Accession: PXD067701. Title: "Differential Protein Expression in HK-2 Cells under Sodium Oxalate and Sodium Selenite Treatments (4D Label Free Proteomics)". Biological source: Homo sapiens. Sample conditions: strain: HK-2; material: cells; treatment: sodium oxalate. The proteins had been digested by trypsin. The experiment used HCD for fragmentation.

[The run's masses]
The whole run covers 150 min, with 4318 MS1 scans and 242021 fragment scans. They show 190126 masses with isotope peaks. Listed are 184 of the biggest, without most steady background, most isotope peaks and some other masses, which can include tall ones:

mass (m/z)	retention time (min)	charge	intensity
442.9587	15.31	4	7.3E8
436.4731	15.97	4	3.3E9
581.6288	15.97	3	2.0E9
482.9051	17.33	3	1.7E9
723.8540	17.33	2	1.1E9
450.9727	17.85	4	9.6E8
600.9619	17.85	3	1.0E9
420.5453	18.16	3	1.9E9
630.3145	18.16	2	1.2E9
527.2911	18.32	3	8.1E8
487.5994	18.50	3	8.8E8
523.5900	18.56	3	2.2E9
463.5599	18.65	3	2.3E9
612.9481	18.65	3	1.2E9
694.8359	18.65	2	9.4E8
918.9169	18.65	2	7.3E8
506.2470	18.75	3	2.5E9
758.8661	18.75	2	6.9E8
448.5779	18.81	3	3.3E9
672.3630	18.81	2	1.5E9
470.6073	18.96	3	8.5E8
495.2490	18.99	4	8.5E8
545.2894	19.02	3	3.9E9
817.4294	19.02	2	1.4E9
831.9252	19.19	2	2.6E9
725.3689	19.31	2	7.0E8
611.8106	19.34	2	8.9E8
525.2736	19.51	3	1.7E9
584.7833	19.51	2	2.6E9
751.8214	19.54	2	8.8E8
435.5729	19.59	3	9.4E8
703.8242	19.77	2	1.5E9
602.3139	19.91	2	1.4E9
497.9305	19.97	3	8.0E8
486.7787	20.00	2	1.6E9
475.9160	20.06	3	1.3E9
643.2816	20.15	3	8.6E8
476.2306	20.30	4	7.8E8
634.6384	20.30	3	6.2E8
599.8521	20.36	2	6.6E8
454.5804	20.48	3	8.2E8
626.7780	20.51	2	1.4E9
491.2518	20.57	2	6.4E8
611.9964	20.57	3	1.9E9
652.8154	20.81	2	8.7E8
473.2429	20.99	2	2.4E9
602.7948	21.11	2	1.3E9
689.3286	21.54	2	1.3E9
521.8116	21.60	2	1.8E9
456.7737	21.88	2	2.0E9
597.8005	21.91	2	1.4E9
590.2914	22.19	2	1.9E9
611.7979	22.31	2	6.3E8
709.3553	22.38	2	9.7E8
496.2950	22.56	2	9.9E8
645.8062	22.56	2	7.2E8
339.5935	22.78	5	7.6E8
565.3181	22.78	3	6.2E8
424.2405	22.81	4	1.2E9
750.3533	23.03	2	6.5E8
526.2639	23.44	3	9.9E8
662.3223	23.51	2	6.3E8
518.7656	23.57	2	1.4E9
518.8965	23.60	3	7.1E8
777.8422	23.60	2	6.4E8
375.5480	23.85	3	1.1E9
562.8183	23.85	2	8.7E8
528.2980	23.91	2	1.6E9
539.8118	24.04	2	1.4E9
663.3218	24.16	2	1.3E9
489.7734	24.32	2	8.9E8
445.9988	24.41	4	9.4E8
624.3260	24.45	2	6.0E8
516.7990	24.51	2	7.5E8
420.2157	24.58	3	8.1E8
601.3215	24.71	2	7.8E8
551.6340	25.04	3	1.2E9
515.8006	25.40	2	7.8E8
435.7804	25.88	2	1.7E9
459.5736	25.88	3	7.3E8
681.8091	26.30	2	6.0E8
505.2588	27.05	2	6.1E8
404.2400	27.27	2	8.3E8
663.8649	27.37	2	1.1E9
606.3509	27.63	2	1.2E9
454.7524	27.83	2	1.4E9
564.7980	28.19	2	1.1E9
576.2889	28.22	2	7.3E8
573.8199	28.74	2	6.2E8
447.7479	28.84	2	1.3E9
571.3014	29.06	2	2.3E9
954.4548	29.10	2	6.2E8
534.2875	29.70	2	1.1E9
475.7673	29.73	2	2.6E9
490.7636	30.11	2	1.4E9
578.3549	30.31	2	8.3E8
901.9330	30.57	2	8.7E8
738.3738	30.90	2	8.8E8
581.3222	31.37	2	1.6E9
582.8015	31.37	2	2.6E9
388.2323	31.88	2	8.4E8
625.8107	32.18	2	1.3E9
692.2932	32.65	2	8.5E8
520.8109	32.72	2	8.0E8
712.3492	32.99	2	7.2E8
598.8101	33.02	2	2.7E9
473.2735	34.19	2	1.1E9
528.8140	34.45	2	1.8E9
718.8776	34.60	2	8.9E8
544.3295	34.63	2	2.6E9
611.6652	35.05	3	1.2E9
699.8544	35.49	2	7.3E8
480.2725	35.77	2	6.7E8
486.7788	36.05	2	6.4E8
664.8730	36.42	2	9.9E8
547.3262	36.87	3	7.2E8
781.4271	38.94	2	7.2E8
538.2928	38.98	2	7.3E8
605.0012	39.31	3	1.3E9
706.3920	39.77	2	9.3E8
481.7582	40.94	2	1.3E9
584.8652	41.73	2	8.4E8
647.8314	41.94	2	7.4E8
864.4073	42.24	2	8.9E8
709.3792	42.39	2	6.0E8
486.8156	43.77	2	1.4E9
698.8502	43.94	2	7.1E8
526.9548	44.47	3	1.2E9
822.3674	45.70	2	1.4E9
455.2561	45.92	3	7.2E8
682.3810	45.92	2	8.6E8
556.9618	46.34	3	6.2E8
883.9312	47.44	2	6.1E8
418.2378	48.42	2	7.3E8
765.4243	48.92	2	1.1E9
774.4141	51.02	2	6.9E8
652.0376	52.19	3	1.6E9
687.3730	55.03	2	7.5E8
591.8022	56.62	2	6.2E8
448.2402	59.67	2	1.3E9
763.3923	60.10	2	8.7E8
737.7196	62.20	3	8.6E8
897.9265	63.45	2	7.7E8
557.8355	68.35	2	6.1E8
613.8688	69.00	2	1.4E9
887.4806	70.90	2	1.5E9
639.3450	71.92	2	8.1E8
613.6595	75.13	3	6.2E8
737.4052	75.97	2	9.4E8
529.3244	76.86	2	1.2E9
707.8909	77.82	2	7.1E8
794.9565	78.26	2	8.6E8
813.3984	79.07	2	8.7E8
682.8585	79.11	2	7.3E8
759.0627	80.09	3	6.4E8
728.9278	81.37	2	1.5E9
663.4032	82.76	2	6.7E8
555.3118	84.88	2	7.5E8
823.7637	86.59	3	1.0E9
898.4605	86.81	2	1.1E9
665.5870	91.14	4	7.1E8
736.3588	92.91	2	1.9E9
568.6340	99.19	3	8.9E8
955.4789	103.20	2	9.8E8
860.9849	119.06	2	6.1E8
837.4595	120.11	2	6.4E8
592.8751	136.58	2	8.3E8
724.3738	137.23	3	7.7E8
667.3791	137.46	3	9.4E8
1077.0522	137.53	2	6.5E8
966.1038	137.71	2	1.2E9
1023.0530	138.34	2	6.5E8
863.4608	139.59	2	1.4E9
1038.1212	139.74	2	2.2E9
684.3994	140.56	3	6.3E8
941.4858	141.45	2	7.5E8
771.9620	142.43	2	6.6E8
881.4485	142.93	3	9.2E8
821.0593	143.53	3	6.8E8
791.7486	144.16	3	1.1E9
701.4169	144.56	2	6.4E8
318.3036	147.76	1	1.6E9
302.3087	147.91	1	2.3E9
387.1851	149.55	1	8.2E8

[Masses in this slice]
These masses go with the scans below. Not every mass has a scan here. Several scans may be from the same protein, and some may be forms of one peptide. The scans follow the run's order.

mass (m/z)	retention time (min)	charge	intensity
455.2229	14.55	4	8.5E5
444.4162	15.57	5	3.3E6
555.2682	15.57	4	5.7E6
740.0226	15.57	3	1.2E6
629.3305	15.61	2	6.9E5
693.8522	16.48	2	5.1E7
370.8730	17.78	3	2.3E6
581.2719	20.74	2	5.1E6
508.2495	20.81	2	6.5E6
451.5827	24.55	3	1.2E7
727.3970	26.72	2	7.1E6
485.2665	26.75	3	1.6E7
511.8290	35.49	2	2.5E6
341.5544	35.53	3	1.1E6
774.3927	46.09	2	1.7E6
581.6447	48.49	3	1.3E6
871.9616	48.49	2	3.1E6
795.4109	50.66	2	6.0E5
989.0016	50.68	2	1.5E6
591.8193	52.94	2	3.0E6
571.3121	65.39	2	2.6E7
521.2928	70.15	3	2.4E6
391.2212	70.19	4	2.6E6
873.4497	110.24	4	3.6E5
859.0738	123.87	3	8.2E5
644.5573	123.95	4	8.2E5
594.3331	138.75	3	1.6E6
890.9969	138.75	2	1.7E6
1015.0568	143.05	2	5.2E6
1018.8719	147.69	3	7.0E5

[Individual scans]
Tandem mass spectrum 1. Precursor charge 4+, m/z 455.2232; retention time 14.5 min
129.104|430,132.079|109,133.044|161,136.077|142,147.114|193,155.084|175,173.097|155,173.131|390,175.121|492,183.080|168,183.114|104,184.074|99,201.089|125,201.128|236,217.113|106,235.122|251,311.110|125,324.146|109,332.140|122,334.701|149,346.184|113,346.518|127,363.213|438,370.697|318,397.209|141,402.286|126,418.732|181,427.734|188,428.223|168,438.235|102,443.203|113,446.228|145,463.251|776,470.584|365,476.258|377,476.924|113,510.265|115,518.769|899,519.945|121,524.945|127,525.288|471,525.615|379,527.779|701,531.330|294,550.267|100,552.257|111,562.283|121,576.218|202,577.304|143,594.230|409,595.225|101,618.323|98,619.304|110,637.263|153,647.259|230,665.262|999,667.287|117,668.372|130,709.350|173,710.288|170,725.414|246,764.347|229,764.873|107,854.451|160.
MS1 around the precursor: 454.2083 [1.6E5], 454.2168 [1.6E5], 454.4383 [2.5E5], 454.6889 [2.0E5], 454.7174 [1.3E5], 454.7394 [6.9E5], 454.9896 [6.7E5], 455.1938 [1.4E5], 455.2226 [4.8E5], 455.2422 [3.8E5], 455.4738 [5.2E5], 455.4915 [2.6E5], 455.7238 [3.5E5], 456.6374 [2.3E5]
Sequence: HPDEDAVEAEGHEVKR [confident]
Fragment ions:
175.121: y1
217.113: b2-18
235.122: b2
332.140: b3-18
334.701: y5^2+
363.213: y6^2+
402.286: y3
418.732: y7-18^2+
427.734: y7^2+
463.251: y8^2+
518.769: y9-18^2+
527.779: y9^2+
531.330: y4
576.218: b5-18
577.304: y10^2+
594.230: b5
637.263: a6
647.259: b6-18
665.262: b6
725.414: y6
854.451: y7

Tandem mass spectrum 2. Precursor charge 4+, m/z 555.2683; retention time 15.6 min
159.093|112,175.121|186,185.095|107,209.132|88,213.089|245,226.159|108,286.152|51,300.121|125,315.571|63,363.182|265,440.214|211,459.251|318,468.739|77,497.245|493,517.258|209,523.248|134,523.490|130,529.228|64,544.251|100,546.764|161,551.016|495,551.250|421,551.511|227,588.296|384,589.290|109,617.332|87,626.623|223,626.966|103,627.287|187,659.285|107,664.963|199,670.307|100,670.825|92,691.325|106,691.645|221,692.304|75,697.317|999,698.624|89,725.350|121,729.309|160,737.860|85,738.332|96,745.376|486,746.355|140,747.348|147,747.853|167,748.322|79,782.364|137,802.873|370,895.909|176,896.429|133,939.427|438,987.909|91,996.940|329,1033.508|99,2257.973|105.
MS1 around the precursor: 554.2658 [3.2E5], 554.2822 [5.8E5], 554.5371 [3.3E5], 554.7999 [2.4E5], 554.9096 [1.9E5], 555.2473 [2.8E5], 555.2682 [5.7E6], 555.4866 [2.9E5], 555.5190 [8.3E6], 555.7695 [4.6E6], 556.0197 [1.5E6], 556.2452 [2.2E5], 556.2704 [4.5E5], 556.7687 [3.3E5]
Sequence: KPDSWDGNREPGPGHEHFR [confident]
Fragment ions:
159.093: imm. W
175.121: y1
209.132: b2-17
213.089: int. PD
226.159: b2
286.152: int. RE
300.121: int. PDS
363.182: y5^2+
440.214: y7^2+
459.251: y3
497.245: y13^3+
517.258: y9^2+
544.251: b15^3+
551.016: parent-17^4+
588.296: y4
626.623: y16^3+
664.963: y17^3+
670.307: b12^2+
697.317: y18^3+
725.350: y5
729.309: b6
738.332: b14-18^2+
747.348: b14^2+
747.853: b14^2+ iso1
782.364: y6
802.873: y14^2+
895.909: y15^2+
939.427: y16^2+
996.940: y17^2+
1033.508: y9

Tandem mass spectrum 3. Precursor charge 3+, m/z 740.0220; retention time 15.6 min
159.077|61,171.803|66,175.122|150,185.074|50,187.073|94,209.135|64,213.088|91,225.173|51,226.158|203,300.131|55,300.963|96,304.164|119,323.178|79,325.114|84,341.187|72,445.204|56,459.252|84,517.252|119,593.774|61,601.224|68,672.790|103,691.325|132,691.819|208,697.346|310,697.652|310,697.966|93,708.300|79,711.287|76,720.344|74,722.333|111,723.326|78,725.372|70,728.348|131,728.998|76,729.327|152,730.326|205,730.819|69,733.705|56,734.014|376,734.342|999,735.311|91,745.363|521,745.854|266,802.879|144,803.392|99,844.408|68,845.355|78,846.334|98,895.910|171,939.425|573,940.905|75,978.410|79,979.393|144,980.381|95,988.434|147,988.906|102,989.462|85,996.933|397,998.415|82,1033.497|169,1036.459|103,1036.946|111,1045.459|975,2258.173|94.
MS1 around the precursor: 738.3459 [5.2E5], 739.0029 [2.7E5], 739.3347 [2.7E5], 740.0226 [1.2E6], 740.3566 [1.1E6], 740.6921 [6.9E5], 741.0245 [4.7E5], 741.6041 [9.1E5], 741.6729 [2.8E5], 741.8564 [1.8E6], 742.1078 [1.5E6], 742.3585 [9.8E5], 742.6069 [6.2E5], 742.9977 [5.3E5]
The same neutral mass as scan 2, in a different charge state and at about the same time. The peaks in common include that scan's y1, y3, y9, y9^2+, y14^2+, y15^2+, y16^2+ and y17^2+.
Sequence: KPDSWDGNREPGPGHEHFR [confident]
Fragment ions:
175.122: y1
213.088: int. PD
226.158: b2
323.178: b3-18
341.187: b3
459.252: y3
517.252: y9^2+
729.327: b6
734.014: parent-18^3+
734.342: parent-17^3+
745.363: y13^2+
802.879: y14^2+
895.910: y15^2+
939.425: y16^2+
988.434: y17-17^2+
996.933: y17^2+
1033.497: y9
1036.459: y18-18^2+
1036.946: y18-17^2+
1045.459: y18^2+

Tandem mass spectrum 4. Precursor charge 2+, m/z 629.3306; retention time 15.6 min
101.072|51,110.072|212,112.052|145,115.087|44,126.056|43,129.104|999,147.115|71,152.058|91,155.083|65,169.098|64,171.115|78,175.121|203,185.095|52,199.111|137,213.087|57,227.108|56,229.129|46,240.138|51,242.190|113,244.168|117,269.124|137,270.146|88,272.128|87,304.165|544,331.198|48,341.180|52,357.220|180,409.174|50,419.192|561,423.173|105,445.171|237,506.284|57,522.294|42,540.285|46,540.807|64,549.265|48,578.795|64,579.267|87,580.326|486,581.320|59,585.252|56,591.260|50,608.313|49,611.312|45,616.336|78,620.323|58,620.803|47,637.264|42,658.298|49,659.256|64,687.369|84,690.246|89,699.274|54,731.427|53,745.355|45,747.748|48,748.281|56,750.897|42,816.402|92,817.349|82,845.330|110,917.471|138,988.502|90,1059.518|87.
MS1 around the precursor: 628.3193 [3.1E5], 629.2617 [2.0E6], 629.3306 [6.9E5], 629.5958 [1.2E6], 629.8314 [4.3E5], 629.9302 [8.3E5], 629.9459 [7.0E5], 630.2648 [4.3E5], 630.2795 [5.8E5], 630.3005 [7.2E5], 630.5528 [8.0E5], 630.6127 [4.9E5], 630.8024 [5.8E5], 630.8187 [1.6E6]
Sequence: TPAATEAPSSTPK [confident]
Fragment ions:
129.104: y1-18
147.115: y1
171.115: a2
199.111: b2
244.168: y2
270.146: b3
341.180: b4
578.795: y12^2+
616.336: y6
620.323: parent-18^2+
620.803: parent-17^2+
687.369: y7
816.402: y8
917.471: y9
988.502: y10
1059.518: y11

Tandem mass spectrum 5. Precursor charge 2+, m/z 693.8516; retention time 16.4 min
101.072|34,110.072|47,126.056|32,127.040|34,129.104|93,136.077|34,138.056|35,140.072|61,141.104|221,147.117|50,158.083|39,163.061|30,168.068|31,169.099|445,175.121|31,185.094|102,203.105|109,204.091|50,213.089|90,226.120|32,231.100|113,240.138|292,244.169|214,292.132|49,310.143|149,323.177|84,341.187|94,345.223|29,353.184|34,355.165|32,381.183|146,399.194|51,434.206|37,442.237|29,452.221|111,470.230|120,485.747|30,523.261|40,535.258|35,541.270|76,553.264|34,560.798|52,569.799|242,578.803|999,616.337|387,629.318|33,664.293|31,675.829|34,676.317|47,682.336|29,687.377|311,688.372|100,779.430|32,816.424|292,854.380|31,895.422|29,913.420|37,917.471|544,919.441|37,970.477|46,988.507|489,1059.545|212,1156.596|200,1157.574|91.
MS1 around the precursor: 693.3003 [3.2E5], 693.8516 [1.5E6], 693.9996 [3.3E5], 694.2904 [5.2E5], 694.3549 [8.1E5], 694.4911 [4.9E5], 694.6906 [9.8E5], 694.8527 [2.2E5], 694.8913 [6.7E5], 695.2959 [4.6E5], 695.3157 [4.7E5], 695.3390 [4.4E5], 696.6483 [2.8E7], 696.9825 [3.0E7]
Compared with scan 4, this peptide measures about 129.04 Da heavier. Recurring here: that scan's y1, y2, y6, y7, y9, y10 and y12^2+. Moved by the same mass: that scan's b3 to 399.194 (b4 here), b4 to 470.230 (b5 here).
Sequence: ETPAATEAPSSTPK [confident]
Fragment ions:
129.104: y1-18
141.104: int. PA-28
147.117: y1
169.099: int. PA
185.094: int. PS
203.105: a2
213.089: b2-18
231.100: b2
240.138: int. PAA
244.169: y2
310.143: b3-18
341.187: int. TPAA
381.183: b4-18
399.194: b4
442.237: a5
452.221: b5-18
470.230: b5
485.747: y10-18^2+
541.270: int. PAATEA
553.264: b6-18
569.799: y12-18^2+
578.803: y12^2+
616.337: y6
687.377: y7
816.424: y8
917.471: y9
988.507: y10
1059.545: y11
1156.596: y12

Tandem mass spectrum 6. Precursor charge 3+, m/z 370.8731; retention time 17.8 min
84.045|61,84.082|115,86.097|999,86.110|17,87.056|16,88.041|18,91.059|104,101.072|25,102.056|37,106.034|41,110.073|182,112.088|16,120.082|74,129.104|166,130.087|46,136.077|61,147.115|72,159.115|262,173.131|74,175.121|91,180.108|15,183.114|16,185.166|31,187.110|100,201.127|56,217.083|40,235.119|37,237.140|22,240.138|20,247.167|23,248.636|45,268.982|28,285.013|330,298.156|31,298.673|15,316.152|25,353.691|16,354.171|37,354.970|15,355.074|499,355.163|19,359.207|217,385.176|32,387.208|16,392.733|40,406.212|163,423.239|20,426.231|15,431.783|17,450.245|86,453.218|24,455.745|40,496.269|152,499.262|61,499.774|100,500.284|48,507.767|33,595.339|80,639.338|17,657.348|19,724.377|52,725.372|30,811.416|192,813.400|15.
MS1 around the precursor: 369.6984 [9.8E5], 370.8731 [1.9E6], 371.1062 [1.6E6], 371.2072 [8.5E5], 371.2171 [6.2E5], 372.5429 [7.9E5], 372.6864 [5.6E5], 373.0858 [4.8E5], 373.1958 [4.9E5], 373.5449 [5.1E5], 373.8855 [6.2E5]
Sequence: ISVSEVHPSR [confident]
Fragment ions:
84.045: imm. E-18
86.097: imm. L/I
102.056: imm. E
110.073: imm. H
112.088: imm. R-17
159.115: int. SV-28
173.131: a2
175.121: y1
180.108: y3^2+
183.114: b2-18
187.110: int. SV
201.127: b2
217.083: int. SE
248.636: y4^2+
316.152: int. VSE
353.691: y6-18^2+
359.207: y3
406.212: y7^2+
455.745: y8^2+
496.269: y4
499.262: y9^2+
595.339: y5
724.377: y6
811.416: y7

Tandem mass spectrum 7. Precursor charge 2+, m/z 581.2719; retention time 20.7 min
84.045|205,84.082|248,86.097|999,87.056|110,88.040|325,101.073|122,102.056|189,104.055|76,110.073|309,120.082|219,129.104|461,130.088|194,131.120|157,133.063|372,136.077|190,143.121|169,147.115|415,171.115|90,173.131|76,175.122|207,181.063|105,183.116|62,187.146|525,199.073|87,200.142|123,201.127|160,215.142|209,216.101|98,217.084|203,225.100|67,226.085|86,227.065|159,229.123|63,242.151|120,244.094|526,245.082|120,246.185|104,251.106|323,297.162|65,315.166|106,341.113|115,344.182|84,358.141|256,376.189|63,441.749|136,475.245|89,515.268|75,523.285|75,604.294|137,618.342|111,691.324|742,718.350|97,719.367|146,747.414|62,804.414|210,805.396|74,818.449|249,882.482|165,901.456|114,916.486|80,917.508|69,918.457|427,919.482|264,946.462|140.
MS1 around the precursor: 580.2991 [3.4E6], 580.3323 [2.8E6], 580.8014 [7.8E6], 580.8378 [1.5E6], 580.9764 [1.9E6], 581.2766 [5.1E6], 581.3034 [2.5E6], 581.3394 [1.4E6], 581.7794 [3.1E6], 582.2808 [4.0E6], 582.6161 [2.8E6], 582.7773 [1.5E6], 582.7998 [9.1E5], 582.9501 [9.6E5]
Sequence: DQNISENWR [fairly confident]
Fragment ions:
84.045: imm. E-18
86.097: imm. L/I
87.056: imm. N
88.040: a1
101.073: imm. Q
102.056: imm. E
175.122: y1
216.101: a2
226.085: b2-18
227.065: b2-17
244.094: b2
341.113: b3-17
344.182: y2-17
358.141: b3
475.245: y3
604.294: y4
691.324: y5
804.414: y6
918.457: y7

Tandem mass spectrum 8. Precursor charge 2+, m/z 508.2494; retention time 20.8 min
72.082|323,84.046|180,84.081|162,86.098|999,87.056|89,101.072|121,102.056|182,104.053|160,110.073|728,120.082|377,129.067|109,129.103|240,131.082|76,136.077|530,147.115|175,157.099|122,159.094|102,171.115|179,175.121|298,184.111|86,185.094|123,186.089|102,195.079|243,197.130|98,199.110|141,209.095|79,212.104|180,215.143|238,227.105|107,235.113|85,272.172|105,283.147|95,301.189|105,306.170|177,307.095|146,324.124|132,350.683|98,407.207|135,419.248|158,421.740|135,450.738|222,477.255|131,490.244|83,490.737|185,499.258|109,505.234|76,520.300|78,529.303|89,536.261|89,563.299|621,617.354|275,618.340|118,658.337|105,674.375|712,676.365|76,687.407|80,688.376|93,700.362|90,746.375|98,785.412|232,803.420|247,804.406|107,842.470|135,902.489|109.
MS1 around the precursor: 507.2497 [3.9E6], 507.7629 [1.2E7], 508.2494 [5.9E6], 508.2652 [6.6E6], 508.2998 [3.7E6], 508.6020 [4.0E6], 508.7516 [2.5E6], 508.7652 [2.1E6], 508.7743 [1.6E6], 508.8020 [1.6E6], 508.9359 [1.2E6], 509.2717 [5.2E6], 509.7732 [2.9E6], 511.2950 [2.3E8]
Sequence: EPMELDGPK [leaning]
Fragment ions:
84.046: imm. E-18
84.081: imm. K-17
86.098: imm. L/I
102.056: a1
104.053: imm. M
129.103: y1-18
147.115: y1
199.110: a2
209.095: b2-18
227.105: b2
301.189: y3
529.303: y5

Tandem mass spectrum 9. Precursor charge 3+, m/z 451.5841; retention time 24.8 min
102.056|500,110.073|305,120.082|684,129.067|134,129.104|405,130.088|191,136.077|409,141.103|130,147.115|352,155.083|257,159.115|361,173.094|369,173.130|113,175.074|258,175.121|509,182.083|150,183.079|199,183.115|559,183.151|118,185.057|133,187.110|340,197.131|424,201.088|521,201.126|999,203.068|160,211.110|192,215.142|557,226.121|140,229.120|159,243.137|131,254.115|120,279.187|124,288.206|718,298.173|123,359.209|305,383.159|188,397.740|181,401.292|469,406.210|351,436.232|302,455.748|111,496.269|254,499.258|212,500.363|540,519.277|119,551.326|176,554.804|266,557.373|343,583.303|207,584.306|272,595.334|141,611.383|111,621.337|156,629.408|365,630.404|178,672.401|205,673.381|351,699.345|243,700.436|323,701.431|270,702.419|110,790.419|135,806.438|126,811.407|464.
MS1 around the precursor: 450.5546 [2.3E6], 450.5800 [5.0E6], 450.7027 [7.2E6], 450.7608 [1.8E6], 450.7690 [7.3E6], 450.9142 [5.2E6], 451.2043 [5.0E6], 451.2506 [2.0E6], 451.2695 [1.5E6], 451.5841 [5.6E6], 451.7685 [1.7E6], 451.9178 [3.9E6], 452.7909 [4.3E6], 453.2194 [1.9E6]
Compared with scan 6, this peptide measures about 242.13 Da heavier. The peaks in common include scan 6's y1, y3, y4, y5, y7, y7^2+, y8^2+ and y9^2+.
Sequence: ELISVSEVHPSR [confident]
Fragment ions:
102.056: a1
110.073: imm. H
175.121: y1
215.142: a2
243.137: b2
298.173: y5^2+
359.209: y3
406.210: y7^2+
455.748: y8^2+
496.269: y4
499.258: y9^2+
595.334: y5
811.407: y7

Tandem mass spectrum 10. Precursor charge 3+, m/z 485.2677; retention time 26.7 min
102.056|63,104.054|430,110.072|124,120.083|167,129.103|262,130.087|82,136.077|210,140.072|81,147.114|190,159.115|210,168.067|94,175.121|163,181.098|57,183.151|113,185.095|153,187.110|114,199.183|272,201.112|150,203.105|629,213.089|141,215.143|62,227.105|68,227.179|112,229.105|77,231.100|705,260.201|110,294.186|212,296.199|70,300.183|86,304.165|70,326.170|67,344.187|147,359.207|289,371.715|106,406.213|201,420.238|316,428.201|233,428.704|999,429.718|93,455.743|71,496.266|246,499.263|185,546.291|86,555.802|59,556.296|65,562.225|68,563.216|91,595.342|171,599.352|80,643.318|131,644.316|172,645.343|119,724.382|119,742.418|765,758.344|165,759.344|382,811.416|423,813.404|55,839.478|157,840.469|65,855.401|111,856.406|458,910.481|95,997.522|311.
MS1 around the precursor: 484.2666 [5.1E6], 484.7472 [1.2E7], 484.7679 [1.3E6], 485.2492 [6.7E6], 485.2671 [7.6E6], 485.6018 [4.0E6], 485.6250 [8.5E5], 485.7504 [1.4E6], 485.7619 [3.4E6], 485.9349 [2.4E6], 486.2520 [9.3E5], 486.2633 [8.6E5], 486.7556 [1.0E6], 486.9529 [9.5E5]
Against scan 9, the neutral mass is about 101.05 Da heavier. Recurring here: that scan's y1, y3, y4, y5, y7, y7^2+, y8^2+ and y9^2+. Shifted by that mass: that scan's b2 to 344.187 (b3 here).
Sequence: TELISVSEVHPSR [confident]
Fragment ions:
102.056: imm. E
110.072: imm. H
175.121: y1
203.105: a2
213.089: b2-18
231.100: b2
326.170: b3-18
344.187: b3
359.207: y3
406.213: y7^2+
455.743: y8^2+
496.266: y4
499.263: y9^2+
555.802: y10^2+
595.342: y5
724.382: y6
811.416: y7
910.481: y8
997.522: y9

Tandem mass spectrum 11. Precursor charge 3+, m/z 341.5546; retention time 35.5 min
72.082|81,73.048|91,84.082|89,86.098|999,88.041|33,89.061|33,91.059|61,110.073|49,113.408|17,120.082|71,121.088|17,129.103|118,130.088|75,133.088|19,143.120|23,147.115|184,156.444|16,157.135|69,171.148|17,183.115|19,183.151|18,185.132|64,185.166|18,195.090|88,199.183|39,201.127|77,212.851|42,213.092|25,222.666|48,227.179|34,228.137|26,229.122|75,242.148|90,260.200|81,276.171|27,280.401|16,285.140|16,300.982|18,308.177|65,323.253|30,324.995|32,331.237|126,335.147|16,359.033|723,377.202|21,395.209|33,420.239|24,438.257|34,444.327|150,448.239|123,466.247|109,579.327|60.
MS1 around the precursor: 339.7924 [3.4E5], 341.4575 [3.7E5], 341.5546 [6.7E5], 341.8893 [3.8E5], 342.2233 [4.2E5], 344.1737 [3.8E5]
Sequence: GHLSAILAIK [confident]
Fragment ions:
84.082: imm. K-17
86.098: imm. L/I
110.073: imm. H
129.103: y1-18
130.088: y1-17
147.115: y1
157.135: int. AI-28
183.115: int. LS-18
185.132: int. AI
195.090: b2
199.183: int. IL-28
201.127: int. LS
222.666: y4^2+
227.179: int. IL
260.200: y2
308.177: b3
331.237: y3
377.202: b4-18
395.209: b4
444.327: y4
448.239: b5-18
466.247: b5
579.327: b6

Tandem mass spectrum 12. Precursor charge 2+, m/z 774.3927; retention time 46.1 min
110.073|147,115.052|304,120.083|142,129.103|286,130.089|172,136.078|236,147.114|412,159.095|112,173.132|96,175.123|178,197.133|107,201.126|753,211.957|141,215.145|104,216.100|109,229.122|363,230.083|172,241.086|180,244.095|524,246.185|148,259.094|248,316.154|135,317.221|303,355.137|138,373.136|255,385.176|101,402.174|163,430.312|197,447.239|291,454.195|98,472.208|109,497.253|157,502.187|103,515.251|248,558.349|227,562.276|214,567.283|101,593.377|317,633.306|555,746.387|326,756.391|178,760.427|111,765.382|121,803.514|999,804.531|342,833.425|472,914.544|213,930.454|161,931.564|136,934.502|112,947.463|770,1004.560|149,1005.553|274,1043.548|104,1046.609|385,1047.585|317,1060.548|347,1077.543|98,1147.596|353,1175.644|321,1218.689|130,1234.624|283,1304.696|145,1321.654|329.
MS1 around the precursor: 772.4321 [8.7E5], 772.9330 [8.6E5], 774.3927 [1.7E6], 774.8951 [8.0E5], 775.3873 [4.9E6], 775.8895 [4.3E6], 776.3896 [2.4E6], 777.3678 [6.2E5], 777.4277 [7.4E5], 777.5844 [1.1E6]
Sequence: GGEEEDQPIYLAVK [confident]
Fragment ions:
115.052: b2
129.103: y1-18
130.089: y1-17
136.078: imm. Y
147.114: y1
216.100: a3
244.095: b3
246.185: y2
317.221: y3
373.136: b4
430.312: y4
502.187: b5
593.377: y5
765.382: parent-18^2+
803.514: y7
914.544: y8-17
931.564: y8
1046.609: y9
1175.644: y10
1304.696: y11

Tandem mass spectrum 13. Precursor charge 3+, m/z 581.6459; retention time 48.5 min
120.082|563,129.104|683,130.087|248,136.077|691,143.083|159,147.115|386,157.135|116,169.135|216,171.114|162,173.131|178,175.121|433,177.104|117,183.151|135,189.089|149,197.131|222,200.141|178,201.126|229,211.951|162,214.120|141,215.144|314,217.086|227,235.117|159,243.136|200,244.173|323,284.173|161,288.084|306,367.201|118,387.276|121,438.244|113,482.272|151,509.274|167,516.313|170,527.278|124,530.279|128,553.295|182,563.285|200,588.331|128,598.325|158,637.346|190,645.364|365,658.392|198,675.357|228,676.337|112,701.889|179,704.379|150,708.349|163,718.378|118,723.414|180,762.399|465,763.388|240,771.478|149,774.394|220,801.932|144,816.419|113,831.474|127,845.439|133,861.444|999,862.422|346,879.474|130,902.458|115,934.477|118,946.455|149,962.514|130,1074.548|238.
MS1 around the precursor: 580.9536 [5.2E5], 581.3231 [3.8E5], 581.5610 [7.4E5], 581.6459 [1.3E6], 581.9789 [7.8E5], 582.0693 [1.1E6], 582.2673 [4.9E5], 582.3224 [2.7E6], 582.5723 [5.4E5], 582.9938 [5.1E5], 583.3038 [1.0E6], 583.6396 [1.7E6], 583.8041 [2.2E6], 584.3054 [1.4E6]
Sequence: ELAAAAAAGGVSEEELVR [confident]
Fragment ions:
175.121: y1
214.120: int. AAA
215.144: a2
243.136: b2
367.201: b4-18
387.276: y3
438.244: b5-18
509.274: y9^2+
516.313: y4
527.278: b6
598.325: b7
645.364: y5
774.394: y6
861.444: y7
1074.548: y10

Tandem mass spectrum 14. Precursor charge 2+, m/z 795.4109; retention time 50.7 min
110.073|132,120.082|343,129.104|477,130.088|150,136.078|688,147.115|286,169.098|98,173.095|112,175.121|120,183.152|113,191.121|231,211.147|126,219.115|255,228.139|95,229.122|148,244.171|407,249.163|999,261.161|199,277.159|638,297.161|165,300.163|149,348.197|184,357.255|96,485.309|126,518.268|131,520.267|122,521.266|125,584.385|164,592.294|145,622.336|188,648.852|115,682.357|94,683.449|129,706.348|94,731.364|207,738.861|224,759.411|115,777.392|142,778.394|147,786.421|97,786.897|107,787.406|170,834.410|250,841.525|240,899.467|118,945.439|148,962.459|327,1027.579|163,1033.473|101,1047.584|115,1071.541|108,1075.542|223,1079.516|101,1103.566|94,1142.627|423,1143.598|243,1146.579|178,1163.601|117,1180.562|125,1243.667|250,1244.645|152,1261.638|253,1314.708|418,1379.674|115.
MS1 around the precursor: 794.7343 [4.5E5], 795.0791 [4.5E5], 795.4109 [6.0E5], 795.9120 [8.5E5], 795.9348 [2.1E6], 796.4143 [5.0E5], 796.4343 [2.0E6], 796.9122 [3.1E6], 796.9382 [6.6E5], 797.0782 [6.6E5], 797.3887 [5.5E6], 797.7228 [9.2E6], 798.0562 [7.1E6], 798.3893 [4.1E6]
Sequence: IPAQFQQAWMQNK [fairly confident]
Fragment ions:
120.082: imm. F
129.104: y1-18
130.088: y1-17
147.115: y1
183.152: a2
211.147: b2
261.161: y2
520.267: y4
706.348: y5
738.861: y12^2+
777.392: y6
786.897: parent-17^2+
787.406: parent-17^2+ iso1
1033.473: y8
1180.562: y9
1379.674: y11

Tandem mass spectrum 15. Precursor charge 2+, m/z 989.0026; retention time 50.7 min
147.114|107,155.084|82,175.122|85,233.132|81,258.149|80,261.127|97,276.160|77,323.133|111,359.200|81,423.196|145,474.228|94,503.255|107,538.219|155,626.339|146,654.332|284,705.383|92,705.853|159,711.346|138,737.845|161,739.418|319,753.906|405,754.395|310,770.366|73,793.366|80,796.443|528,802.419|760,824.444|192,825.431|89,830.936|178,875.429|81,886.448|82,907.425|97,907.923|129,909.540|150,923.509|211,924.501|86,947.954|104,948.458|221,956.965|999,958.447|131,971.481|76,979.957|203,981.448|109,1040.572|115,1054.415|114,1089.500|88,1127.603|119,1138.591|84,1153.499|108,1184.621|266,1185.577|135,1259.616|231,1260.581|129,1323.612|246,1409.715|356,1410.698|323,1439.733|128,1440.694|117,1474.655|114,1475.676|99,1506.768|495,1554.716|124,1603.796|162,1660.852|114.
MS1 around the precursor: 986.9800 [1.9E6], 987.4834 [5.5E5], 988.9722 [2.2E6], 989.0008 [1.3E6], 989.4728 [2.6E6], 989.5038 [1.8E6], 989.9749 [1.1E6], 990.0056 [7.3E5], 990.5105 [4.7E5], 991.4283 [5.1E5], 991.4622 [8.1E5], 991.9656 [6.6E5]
Sequence: GMQGPPPQGSMLGPPQELR [confident]
Fragment ions:
175.122: y1
705.383: y13^2+
739.418: y6
753.906: y14^2+
793.366: b8
796.443: y7
802.419: y15^2+
830.936: y16^2+
886.448: y17-17^2+
909.540: y8
1040.572: y9
1127.603: y10
1184.621: y11
1409.715: y13
1506.768: y14
1603.796: y15
1660.852: y16

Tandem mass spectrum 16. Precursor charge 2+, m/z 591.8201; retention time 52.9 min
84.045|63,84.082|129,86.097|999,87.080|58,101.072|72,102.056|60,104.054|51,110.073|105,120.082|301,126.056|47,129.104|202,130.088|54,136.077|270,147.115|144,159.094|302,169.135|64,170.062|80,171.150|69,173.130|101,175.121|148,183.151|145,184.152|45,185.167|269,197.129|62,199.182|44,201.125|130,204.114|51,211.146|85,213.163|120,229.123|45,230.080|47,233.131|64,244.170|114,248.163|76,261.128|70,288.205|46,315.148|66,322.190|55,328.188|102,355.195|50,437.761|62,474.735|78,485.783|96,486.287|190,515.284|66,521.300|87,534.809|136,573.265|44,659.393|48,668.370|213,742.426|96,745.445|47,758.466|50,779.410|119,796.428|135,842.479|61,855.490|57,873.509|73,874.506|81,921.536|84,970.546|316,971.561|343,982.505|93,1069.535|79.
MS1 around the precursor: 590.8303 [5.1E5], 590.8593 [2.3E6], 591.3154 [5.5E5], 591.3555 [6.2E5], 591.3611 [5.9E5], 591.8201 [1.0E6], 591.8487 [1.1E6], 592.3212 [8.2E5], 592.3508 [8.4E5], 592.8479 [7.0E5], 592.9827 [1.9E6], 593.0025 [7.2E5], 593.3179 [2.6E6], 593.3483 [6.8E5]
Sequence: LSWQFSSVTK [confident]
Fragment ions:
84.045: imm. Q-17
84.082: imm. K-17
86.097: imm. L/I
101.072: imm. Q
120.082: imm. F
129.104: y1-18
130.088: y1-17
147.115: y1
159.094: imm. W
173.130: a2
201.125: b2
248.163: y2
521.300: y5
668.370: y6
779.410: y7-17
796.428: y7
982.505: y8
1069.535: y9

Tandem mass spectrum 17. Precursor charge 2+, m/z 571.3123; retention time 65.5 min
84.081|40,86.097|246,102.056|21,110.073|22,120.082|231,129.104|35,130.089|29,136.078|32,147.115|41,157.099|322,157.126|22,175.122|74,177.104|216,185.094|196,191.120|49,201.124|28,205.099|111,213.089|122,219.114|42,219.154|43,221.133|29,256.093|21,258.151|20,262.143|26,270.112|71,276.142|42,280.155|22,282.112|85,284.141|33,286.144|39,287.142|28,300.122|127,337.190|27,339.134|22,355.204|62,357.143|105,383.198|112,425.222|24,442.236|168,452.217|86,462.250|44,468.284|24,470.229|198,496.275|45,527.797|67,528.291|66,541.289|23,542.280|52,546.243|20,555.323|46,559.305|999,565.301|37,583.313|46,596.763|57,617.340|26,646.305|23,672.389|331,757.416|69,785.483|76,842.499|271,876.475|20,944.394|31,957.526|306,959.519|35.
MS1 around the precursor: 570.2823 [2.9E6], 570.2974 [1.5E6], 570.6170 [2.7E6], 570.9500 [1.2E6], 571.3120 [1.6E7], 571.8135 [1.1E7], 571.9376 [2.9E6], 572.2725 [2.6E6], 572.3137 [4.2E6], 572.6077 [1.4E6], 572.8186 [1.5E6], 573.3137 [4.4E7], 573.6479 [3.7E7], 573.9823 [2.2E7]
Sequence: SPDGLIPWTR [confident]
Fragment ions:
86.097: imm. L/I
157.099: a2
175.122: y1
185.094: b2
213.089: int. PD
270.112: int. PDG
282.112: b3-18
284.141: int. PW
286.144: int. DGL
300.122: b3
339.134: b4-18
357.143: b4
383.198: int. PDGL
442.236: a5
452.217: b5-18
462.250: y3
470.229: b5
527.797: y9^2+
541.289: y4-18
542.280: y4-17
555.323: a6
559.305: y4
565.301: b6-18
583.313: b6
672.389: y5
785.483: y6
842.499: y7
957.526: y8

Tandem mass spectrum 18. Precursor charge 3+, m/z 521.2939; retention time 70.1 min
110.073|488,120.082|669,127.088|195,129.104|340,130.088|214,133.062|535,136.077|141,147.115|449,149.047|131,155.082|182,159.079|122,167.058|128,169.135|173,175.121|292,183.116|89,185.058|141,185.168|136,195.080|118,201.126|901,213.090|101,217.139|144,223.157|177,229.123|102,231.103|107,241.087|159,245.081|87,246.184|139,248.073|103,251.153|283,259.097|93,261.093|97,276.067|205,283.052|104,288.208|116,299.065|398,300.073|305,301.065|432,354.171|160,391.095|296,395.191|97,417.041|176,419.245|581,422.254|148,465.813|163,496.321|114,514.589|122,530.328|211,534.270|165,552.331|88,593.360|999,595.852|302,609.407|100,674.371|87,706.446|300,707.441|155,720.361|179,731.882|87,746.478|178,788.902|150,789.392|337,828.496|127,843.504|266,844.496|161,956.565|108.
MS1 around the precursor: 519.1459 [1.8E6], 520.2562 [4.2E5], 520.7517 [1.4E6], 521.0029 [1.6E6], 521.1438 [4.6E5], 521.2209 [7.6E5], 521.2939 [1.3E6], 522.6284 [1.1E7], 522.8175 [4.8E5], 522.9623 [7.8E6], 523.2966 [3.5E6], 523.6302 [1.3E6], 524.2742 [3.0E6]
Sequence: EELMEALHLHLVK [fairly confident]
Fragment ions:
110.073: imm. H
129.104: y1-18
130.088: y1-17
147.115: y1
231.103: a2
241.087: b2-18
246.184: y2
259.097: b2
354.171: b3-18
465.813: y8^2+
496.321: y4
530.328: y9^2+
595.852: y10^2+
609.407: y5
746.478: y6
Probably mixed in: DC(cam)DINDDEFLHLPAHLR (4+, m/z 520.75): y1 175.121, b2 276.067, y2 288.208, b3 391.095, y5 593.360, y6 706.446, y7 843.504

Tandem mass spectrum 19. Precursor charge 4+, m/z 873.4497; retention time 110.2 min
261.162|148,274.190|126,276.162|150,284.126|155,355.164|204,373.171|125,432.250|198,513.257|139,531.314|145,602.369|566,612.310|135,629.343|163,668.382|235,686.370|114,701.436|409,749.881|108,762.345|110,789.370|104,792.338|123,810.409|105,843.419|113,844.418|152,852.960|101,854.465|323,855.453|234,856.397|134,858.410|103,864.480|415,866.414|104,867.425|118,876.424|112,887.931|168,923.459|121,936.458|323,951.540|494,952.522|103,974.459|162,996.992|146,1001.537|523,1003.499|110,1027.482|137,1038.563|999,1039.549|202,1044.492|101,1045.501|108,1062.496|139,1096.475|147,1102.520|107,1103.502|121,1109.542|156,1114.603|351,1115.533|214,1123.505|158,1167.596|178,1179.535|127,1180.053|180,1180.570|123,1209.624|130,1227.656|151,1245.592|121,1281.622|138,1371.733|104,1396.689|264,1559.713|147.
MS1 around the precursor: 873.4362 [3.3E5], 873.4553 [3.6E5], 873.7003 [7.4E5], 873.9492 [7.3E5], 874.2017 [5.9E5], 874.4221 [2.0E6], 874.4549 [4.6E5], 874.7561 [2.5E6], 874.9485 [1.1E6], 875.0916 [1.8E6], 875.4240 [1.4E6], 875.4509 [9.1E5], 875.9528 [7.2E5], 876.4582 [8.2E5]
Sequence: EATAVAWHPVHEGLFASGGSDGSLLFWHVGVEK [confident]
Fragment ions:
284.126: b3-18
355.164: b4-18
373.171: b4
432.250: y4
531.314: y5
668.382: y6
686.370: y12^2+
749.881: b14^2+
810.409: y23^3+
843.419: y24^3+
844.418: y16^2+
854.465: y7
866.414: b8
887.931: y17^2+
923.459: y18^2+
996.992: y19^2+
1001.537: y8
1114.603: y9
1115.533: b32^3+
1123.505: b23-18^2+
1180.053: b24-18^2+
1245.592: b25^2+
1371.733: y12

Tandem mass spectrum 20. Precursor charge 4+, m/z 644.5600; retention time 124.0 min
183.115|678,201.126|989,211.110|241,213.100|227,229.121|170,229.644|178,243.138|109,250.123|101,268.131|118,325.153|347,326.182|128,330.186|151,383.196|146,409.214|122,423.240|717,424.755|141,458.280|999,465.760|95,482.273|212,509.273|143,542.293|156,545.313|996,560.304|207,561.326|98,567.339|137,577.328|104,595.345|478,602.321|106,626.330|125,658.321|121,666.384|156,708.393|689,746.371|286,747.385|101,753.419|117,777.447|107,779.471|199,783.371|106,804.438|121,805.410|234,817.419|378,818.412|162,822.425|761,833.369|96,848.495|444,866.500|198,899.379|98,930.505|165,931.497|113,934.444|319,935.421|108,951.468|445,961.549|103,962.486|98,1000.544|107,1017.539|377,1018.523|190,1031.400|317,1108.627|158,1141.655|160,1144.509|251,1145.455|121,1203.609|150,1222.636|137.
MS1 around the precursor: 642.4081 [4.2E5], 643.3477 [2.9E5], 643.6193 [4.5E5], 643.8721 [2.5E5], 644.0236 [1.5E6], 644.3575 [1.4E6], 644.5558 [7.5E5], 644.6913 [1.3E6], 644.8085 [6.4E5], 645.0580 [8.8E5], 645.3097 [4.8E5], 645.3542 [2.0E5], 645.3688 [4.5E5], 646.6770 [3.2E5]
Sequence: EVGGMEMAHEGMIWSLAWHPLGH [confident]
Fragment ions:
201.126: a2
211.110: b2-18
213.100: y2
229.121: b2
268.131: b3-18
325.153: b4-18
326.182: y3
409.214: y7^2+
423.240: y4
465.760: y8^2+
509.273: y9^2+
560.304: y5
658.321: y17^3+
817.419: y7
930.505: y8
1017.539: y9
1203.609: y10

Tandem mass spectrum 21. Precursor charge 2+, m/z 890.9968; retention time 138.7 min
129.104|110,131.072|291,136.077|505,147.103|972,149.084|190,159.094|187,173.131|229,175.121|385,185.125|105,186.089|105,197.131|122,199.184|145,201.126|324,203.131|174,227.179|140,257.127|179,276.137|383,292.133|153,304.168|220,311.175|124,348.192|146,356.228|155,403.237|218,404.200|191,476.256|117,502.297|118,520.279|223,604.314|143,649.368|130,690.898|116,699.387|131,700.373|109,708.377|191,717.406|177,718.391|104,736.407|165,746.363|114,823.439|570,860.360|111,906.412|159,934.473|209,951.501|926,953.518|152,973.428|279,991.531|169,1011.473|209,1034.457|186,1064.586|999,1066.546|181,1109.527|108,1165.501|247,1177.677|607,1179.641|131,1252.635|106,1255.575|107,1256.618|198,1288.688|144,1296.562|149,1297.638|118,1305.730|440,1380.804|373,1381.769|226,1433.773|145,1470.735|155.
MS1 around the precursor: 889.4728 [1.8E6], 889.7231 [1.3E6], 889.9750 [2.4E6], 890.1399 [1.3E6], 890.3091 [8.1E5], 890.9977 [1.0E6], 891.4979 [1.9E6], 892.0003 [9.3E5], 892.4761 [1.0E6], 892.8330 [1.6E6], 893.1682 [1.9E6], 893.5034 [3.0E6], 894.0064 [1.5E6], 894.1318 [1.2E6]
Sequence: SLFQQLIQSSFVVER [confident]
Fragment ions:
173.131: a2
175.121: y1
199.184: int. LI-28
201.126: b2
227.179: int. LI
257.127: int. QQ
276.137: int. FQ
304.168: y2
348.192: b3
403.237: y3
404.200: int. FQQ
476.256: b4
502.297: y4
604.314: b5
649.368: y5
699.387: b6-18
700.373: b6-17
717.406: b6
718.391: y6-18
736.407: y6
823.439: y7
934.473: y8-17
951.501: y8
1064.586: y9
1177.677: y10
1288.688: y11-17
1305.730: y11
1433.773: y12

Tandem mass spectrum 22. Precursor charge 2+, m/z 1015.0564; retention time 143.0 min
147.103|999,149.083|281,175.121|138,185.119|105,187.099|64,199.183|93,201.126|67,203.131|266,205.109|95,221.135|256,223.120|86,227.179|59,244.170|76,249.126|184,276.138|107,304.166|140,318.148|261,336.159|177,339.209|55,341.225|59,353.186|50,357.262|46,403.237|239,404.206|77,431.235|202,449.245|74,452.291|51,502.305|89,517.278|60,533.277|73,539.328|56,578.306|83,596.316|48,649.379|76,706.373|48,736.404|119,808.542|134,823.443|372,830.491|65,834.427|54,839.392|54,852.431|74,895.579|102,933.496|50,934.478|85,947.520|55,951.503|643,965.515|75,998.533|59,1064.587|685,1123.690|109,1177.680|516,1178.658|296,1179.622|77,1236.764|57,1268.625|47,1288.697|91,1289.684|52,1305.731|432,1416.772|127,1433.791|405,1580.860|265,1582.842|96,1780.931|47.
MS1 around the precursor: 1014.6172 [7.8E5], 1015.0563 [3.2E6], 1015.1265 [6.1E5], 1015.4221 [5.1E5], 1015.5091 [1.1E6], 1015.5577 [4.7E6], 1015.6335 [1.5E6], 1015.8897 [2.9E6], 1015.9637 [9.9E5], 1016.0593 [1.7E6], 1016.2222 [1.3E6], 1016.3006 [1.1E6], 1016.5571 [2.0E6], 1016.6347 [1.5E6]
Compared with scan 21, this peptide measures about 248.12 Da heavier. Recurring here: that scan's y5, y6, y7, y8, y9, y10, y11 and y12. Moved by the same mass: that scan's b2 to 449.245 (b4 here), b3 to 596.316 (b5 here), b5 to 852.431 (b7 here), b6 to 965.515 (b8 here).
Sequence: TFSLFQQLIQSSFVVER [confident]
Fragment ions:
175.121: y1
199.183: int. LI-28
201.126: int. SL
227.179: int. LI
249.126: b2
276.138: int. FQ
304.166: y2
318.148: b3-18
336.159: b3
403.237: y3
431.235: b4-18
449.245: b4
502.305: y4
578.306: b5-18
596.316: b5
649.379: y5
706.373: b6-18
736.404: y6
823.443: y7
834.427: b7-18
852.431: b7
933.496: y8-18
934.478: y8-17
947.520: b8-18
951.503: y8
965.515: b8
1064.587: y9
1177.680: y10
1288.697: y11-17
1305.731: y11
1416.772: y12-17
1433.791: y12
1580.860: y13

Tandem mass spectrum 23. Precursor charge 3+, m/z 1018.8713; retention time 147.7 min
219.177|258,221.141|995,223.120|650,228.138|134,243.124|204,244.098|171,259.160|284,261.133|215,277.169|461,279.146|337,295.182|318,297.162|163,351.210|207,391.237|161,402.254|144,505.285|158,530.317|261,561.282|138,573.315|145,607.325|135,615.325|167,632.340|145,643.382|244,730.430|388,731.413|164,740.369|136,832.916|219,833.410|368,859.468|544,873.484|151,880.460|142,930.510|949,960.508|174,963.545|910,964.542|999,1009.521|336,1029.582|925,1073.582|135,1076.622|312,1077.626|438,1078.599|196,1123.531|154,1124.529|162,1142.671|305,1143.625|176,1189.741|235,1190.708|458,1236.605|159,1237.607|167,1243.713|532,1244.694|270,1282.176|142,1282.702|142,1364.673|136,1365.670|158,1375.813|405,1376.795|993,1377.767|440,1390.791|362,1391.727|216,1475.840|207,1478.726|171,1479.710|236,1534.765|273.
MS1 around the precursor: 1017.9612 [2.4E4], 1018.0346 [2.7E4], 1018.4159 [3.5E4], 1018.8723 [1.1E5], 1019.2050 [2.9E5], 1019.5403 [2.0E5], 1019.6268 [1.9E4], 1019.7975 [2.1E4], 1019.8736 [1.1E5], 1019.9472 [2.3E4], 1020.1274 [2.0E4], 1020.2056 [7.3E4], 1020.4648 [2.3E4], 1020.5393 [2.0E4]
Sequence: IGGPPNAC(cam)LDQLQNWFTIVAESLQQVR [confident]
Fragment ions:
228.138: b3
402.254: y3
530.317: y4
607.325: b7
643.382: y5
730.430: y6
859.468: y7
880.460: b9
930.510: y8
1029.582: y9
1123.531: b11
1124.529: b11 iso1
1142.671: y10
1236.605: b12
1237.607: b12 iso1
1243.713: y11
1364.673: b13
1365.670: y23^2+
1390.791: y12
1478.726: b14

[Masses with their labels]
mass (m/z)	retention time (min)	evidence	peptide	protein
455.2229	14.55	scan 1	HPDEDAVEAEGHEVKR	PPP4R2
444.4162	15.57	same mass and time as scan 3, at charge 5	KPDSWDGNREPGPGHEHFR	WDR33
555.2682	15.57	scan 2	KPDSWDGNREPGPGHEHFR	WDR33
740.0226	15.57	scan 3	KPDSWDGNREPGPGHEHFR	WDR33
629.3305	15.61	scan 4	TPAATEAPSSTPK	BASP1
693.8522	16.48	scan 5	ETPAATEAPSSTPK	BASP1
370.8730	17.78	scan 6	ISVSEVHPSR	STAT1
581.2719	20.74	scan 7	DQNISENWR	ACP1
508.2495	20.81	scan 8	EPMELDGPK (uncertain)	STAT1, if the peptide is right
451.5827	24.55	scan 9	ELISVSEVHPSR	STAT1
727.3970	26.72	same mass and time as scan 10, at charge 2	TELISVSEVHPSR	STAT1
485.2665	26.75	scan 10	TELISVSEVHPSR	STAT1
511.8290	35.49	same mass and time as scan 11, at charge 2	GHLSAILAIK	TNFAIP2
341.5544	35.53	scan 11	GHLSAILAIK	TNFAIP2
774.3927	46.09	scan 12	GGEEEDQPIYLAVK	NENF
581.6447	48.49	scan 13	ELAAAAAAGGVSEEELVR	TNFAIP2
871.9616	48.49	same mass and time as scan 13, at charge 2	ELAAAAAAGGVSEEELVR	TNFAIP2
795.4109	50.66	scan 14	IPAQFQQAWMQNK	WDR33
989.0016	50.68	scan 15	GMQGPPPQGSMLGPPQELR	WDR33
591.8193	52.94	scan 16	LSWQFSSVTK	STAT1
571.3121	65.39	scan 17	SPDGLIPWTR	STAT1
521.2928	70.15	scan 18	EELMEALHLHLVK	TNFAIP2
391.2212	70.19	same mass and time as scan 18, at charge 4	EELMEALHLHLVK	TNFAIP2
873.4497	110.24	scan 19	EATAVAWHPVHEGLFASGGSDGSLLFWHVGVEK	WDR33
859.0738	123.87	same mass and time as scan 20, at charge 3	EVGGMEMAHEGMIWSLAWHPLGH	WDR33
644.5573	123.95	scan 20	EVGGMEMAHEGMIWSLAWHPLGH	WDR33
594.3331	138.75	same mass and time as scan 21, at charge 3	SLFQQLIQSSFVVER	STAT1
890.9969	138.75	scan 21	SLFQQLIQSSFVVER	STAT1
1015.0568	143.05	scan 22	TFSLFQQLIQSSFVVER	STAT1
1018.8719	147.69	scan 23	IGGPPNAC(cam)LDQLQNWFTIVAESLQQVR	STAT1

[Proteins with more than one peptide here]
- Scans 2, 3, 14, 15, 19 and 20: 5 peptides of pre-mRNA 3' end processing protein WDR33 (WDR33, Q9C0J8). These scans cover residues 333-388, 500-512, 835-853 and 1178-1196 of its 1336 residues.
- Scans 4 and 5: 2 peptides of Brain acid soluble protein 1 (BASP1, P80723). These scans cover residues 185-198 of its 227 residues.
- Scans 6, 9, 10, 16, 17, 21, 22 and 23: 8 peptides of Signal transducer and activator of transcription 1-alpha/beta (STAT1, P42224). These scans cover residues 248-274, 305-321, 502-511, 532-541 and 704-716 of its 750 residues. Scan 8 may belong here too.
- Scans 11, 13 and 18: 3 peptides of Tumor necrosis factor alpha-induced protein 2 (TNFAIP2, Q03169). These scans cover residues 103-120, 515-527 and 610-619 of its 654 residues.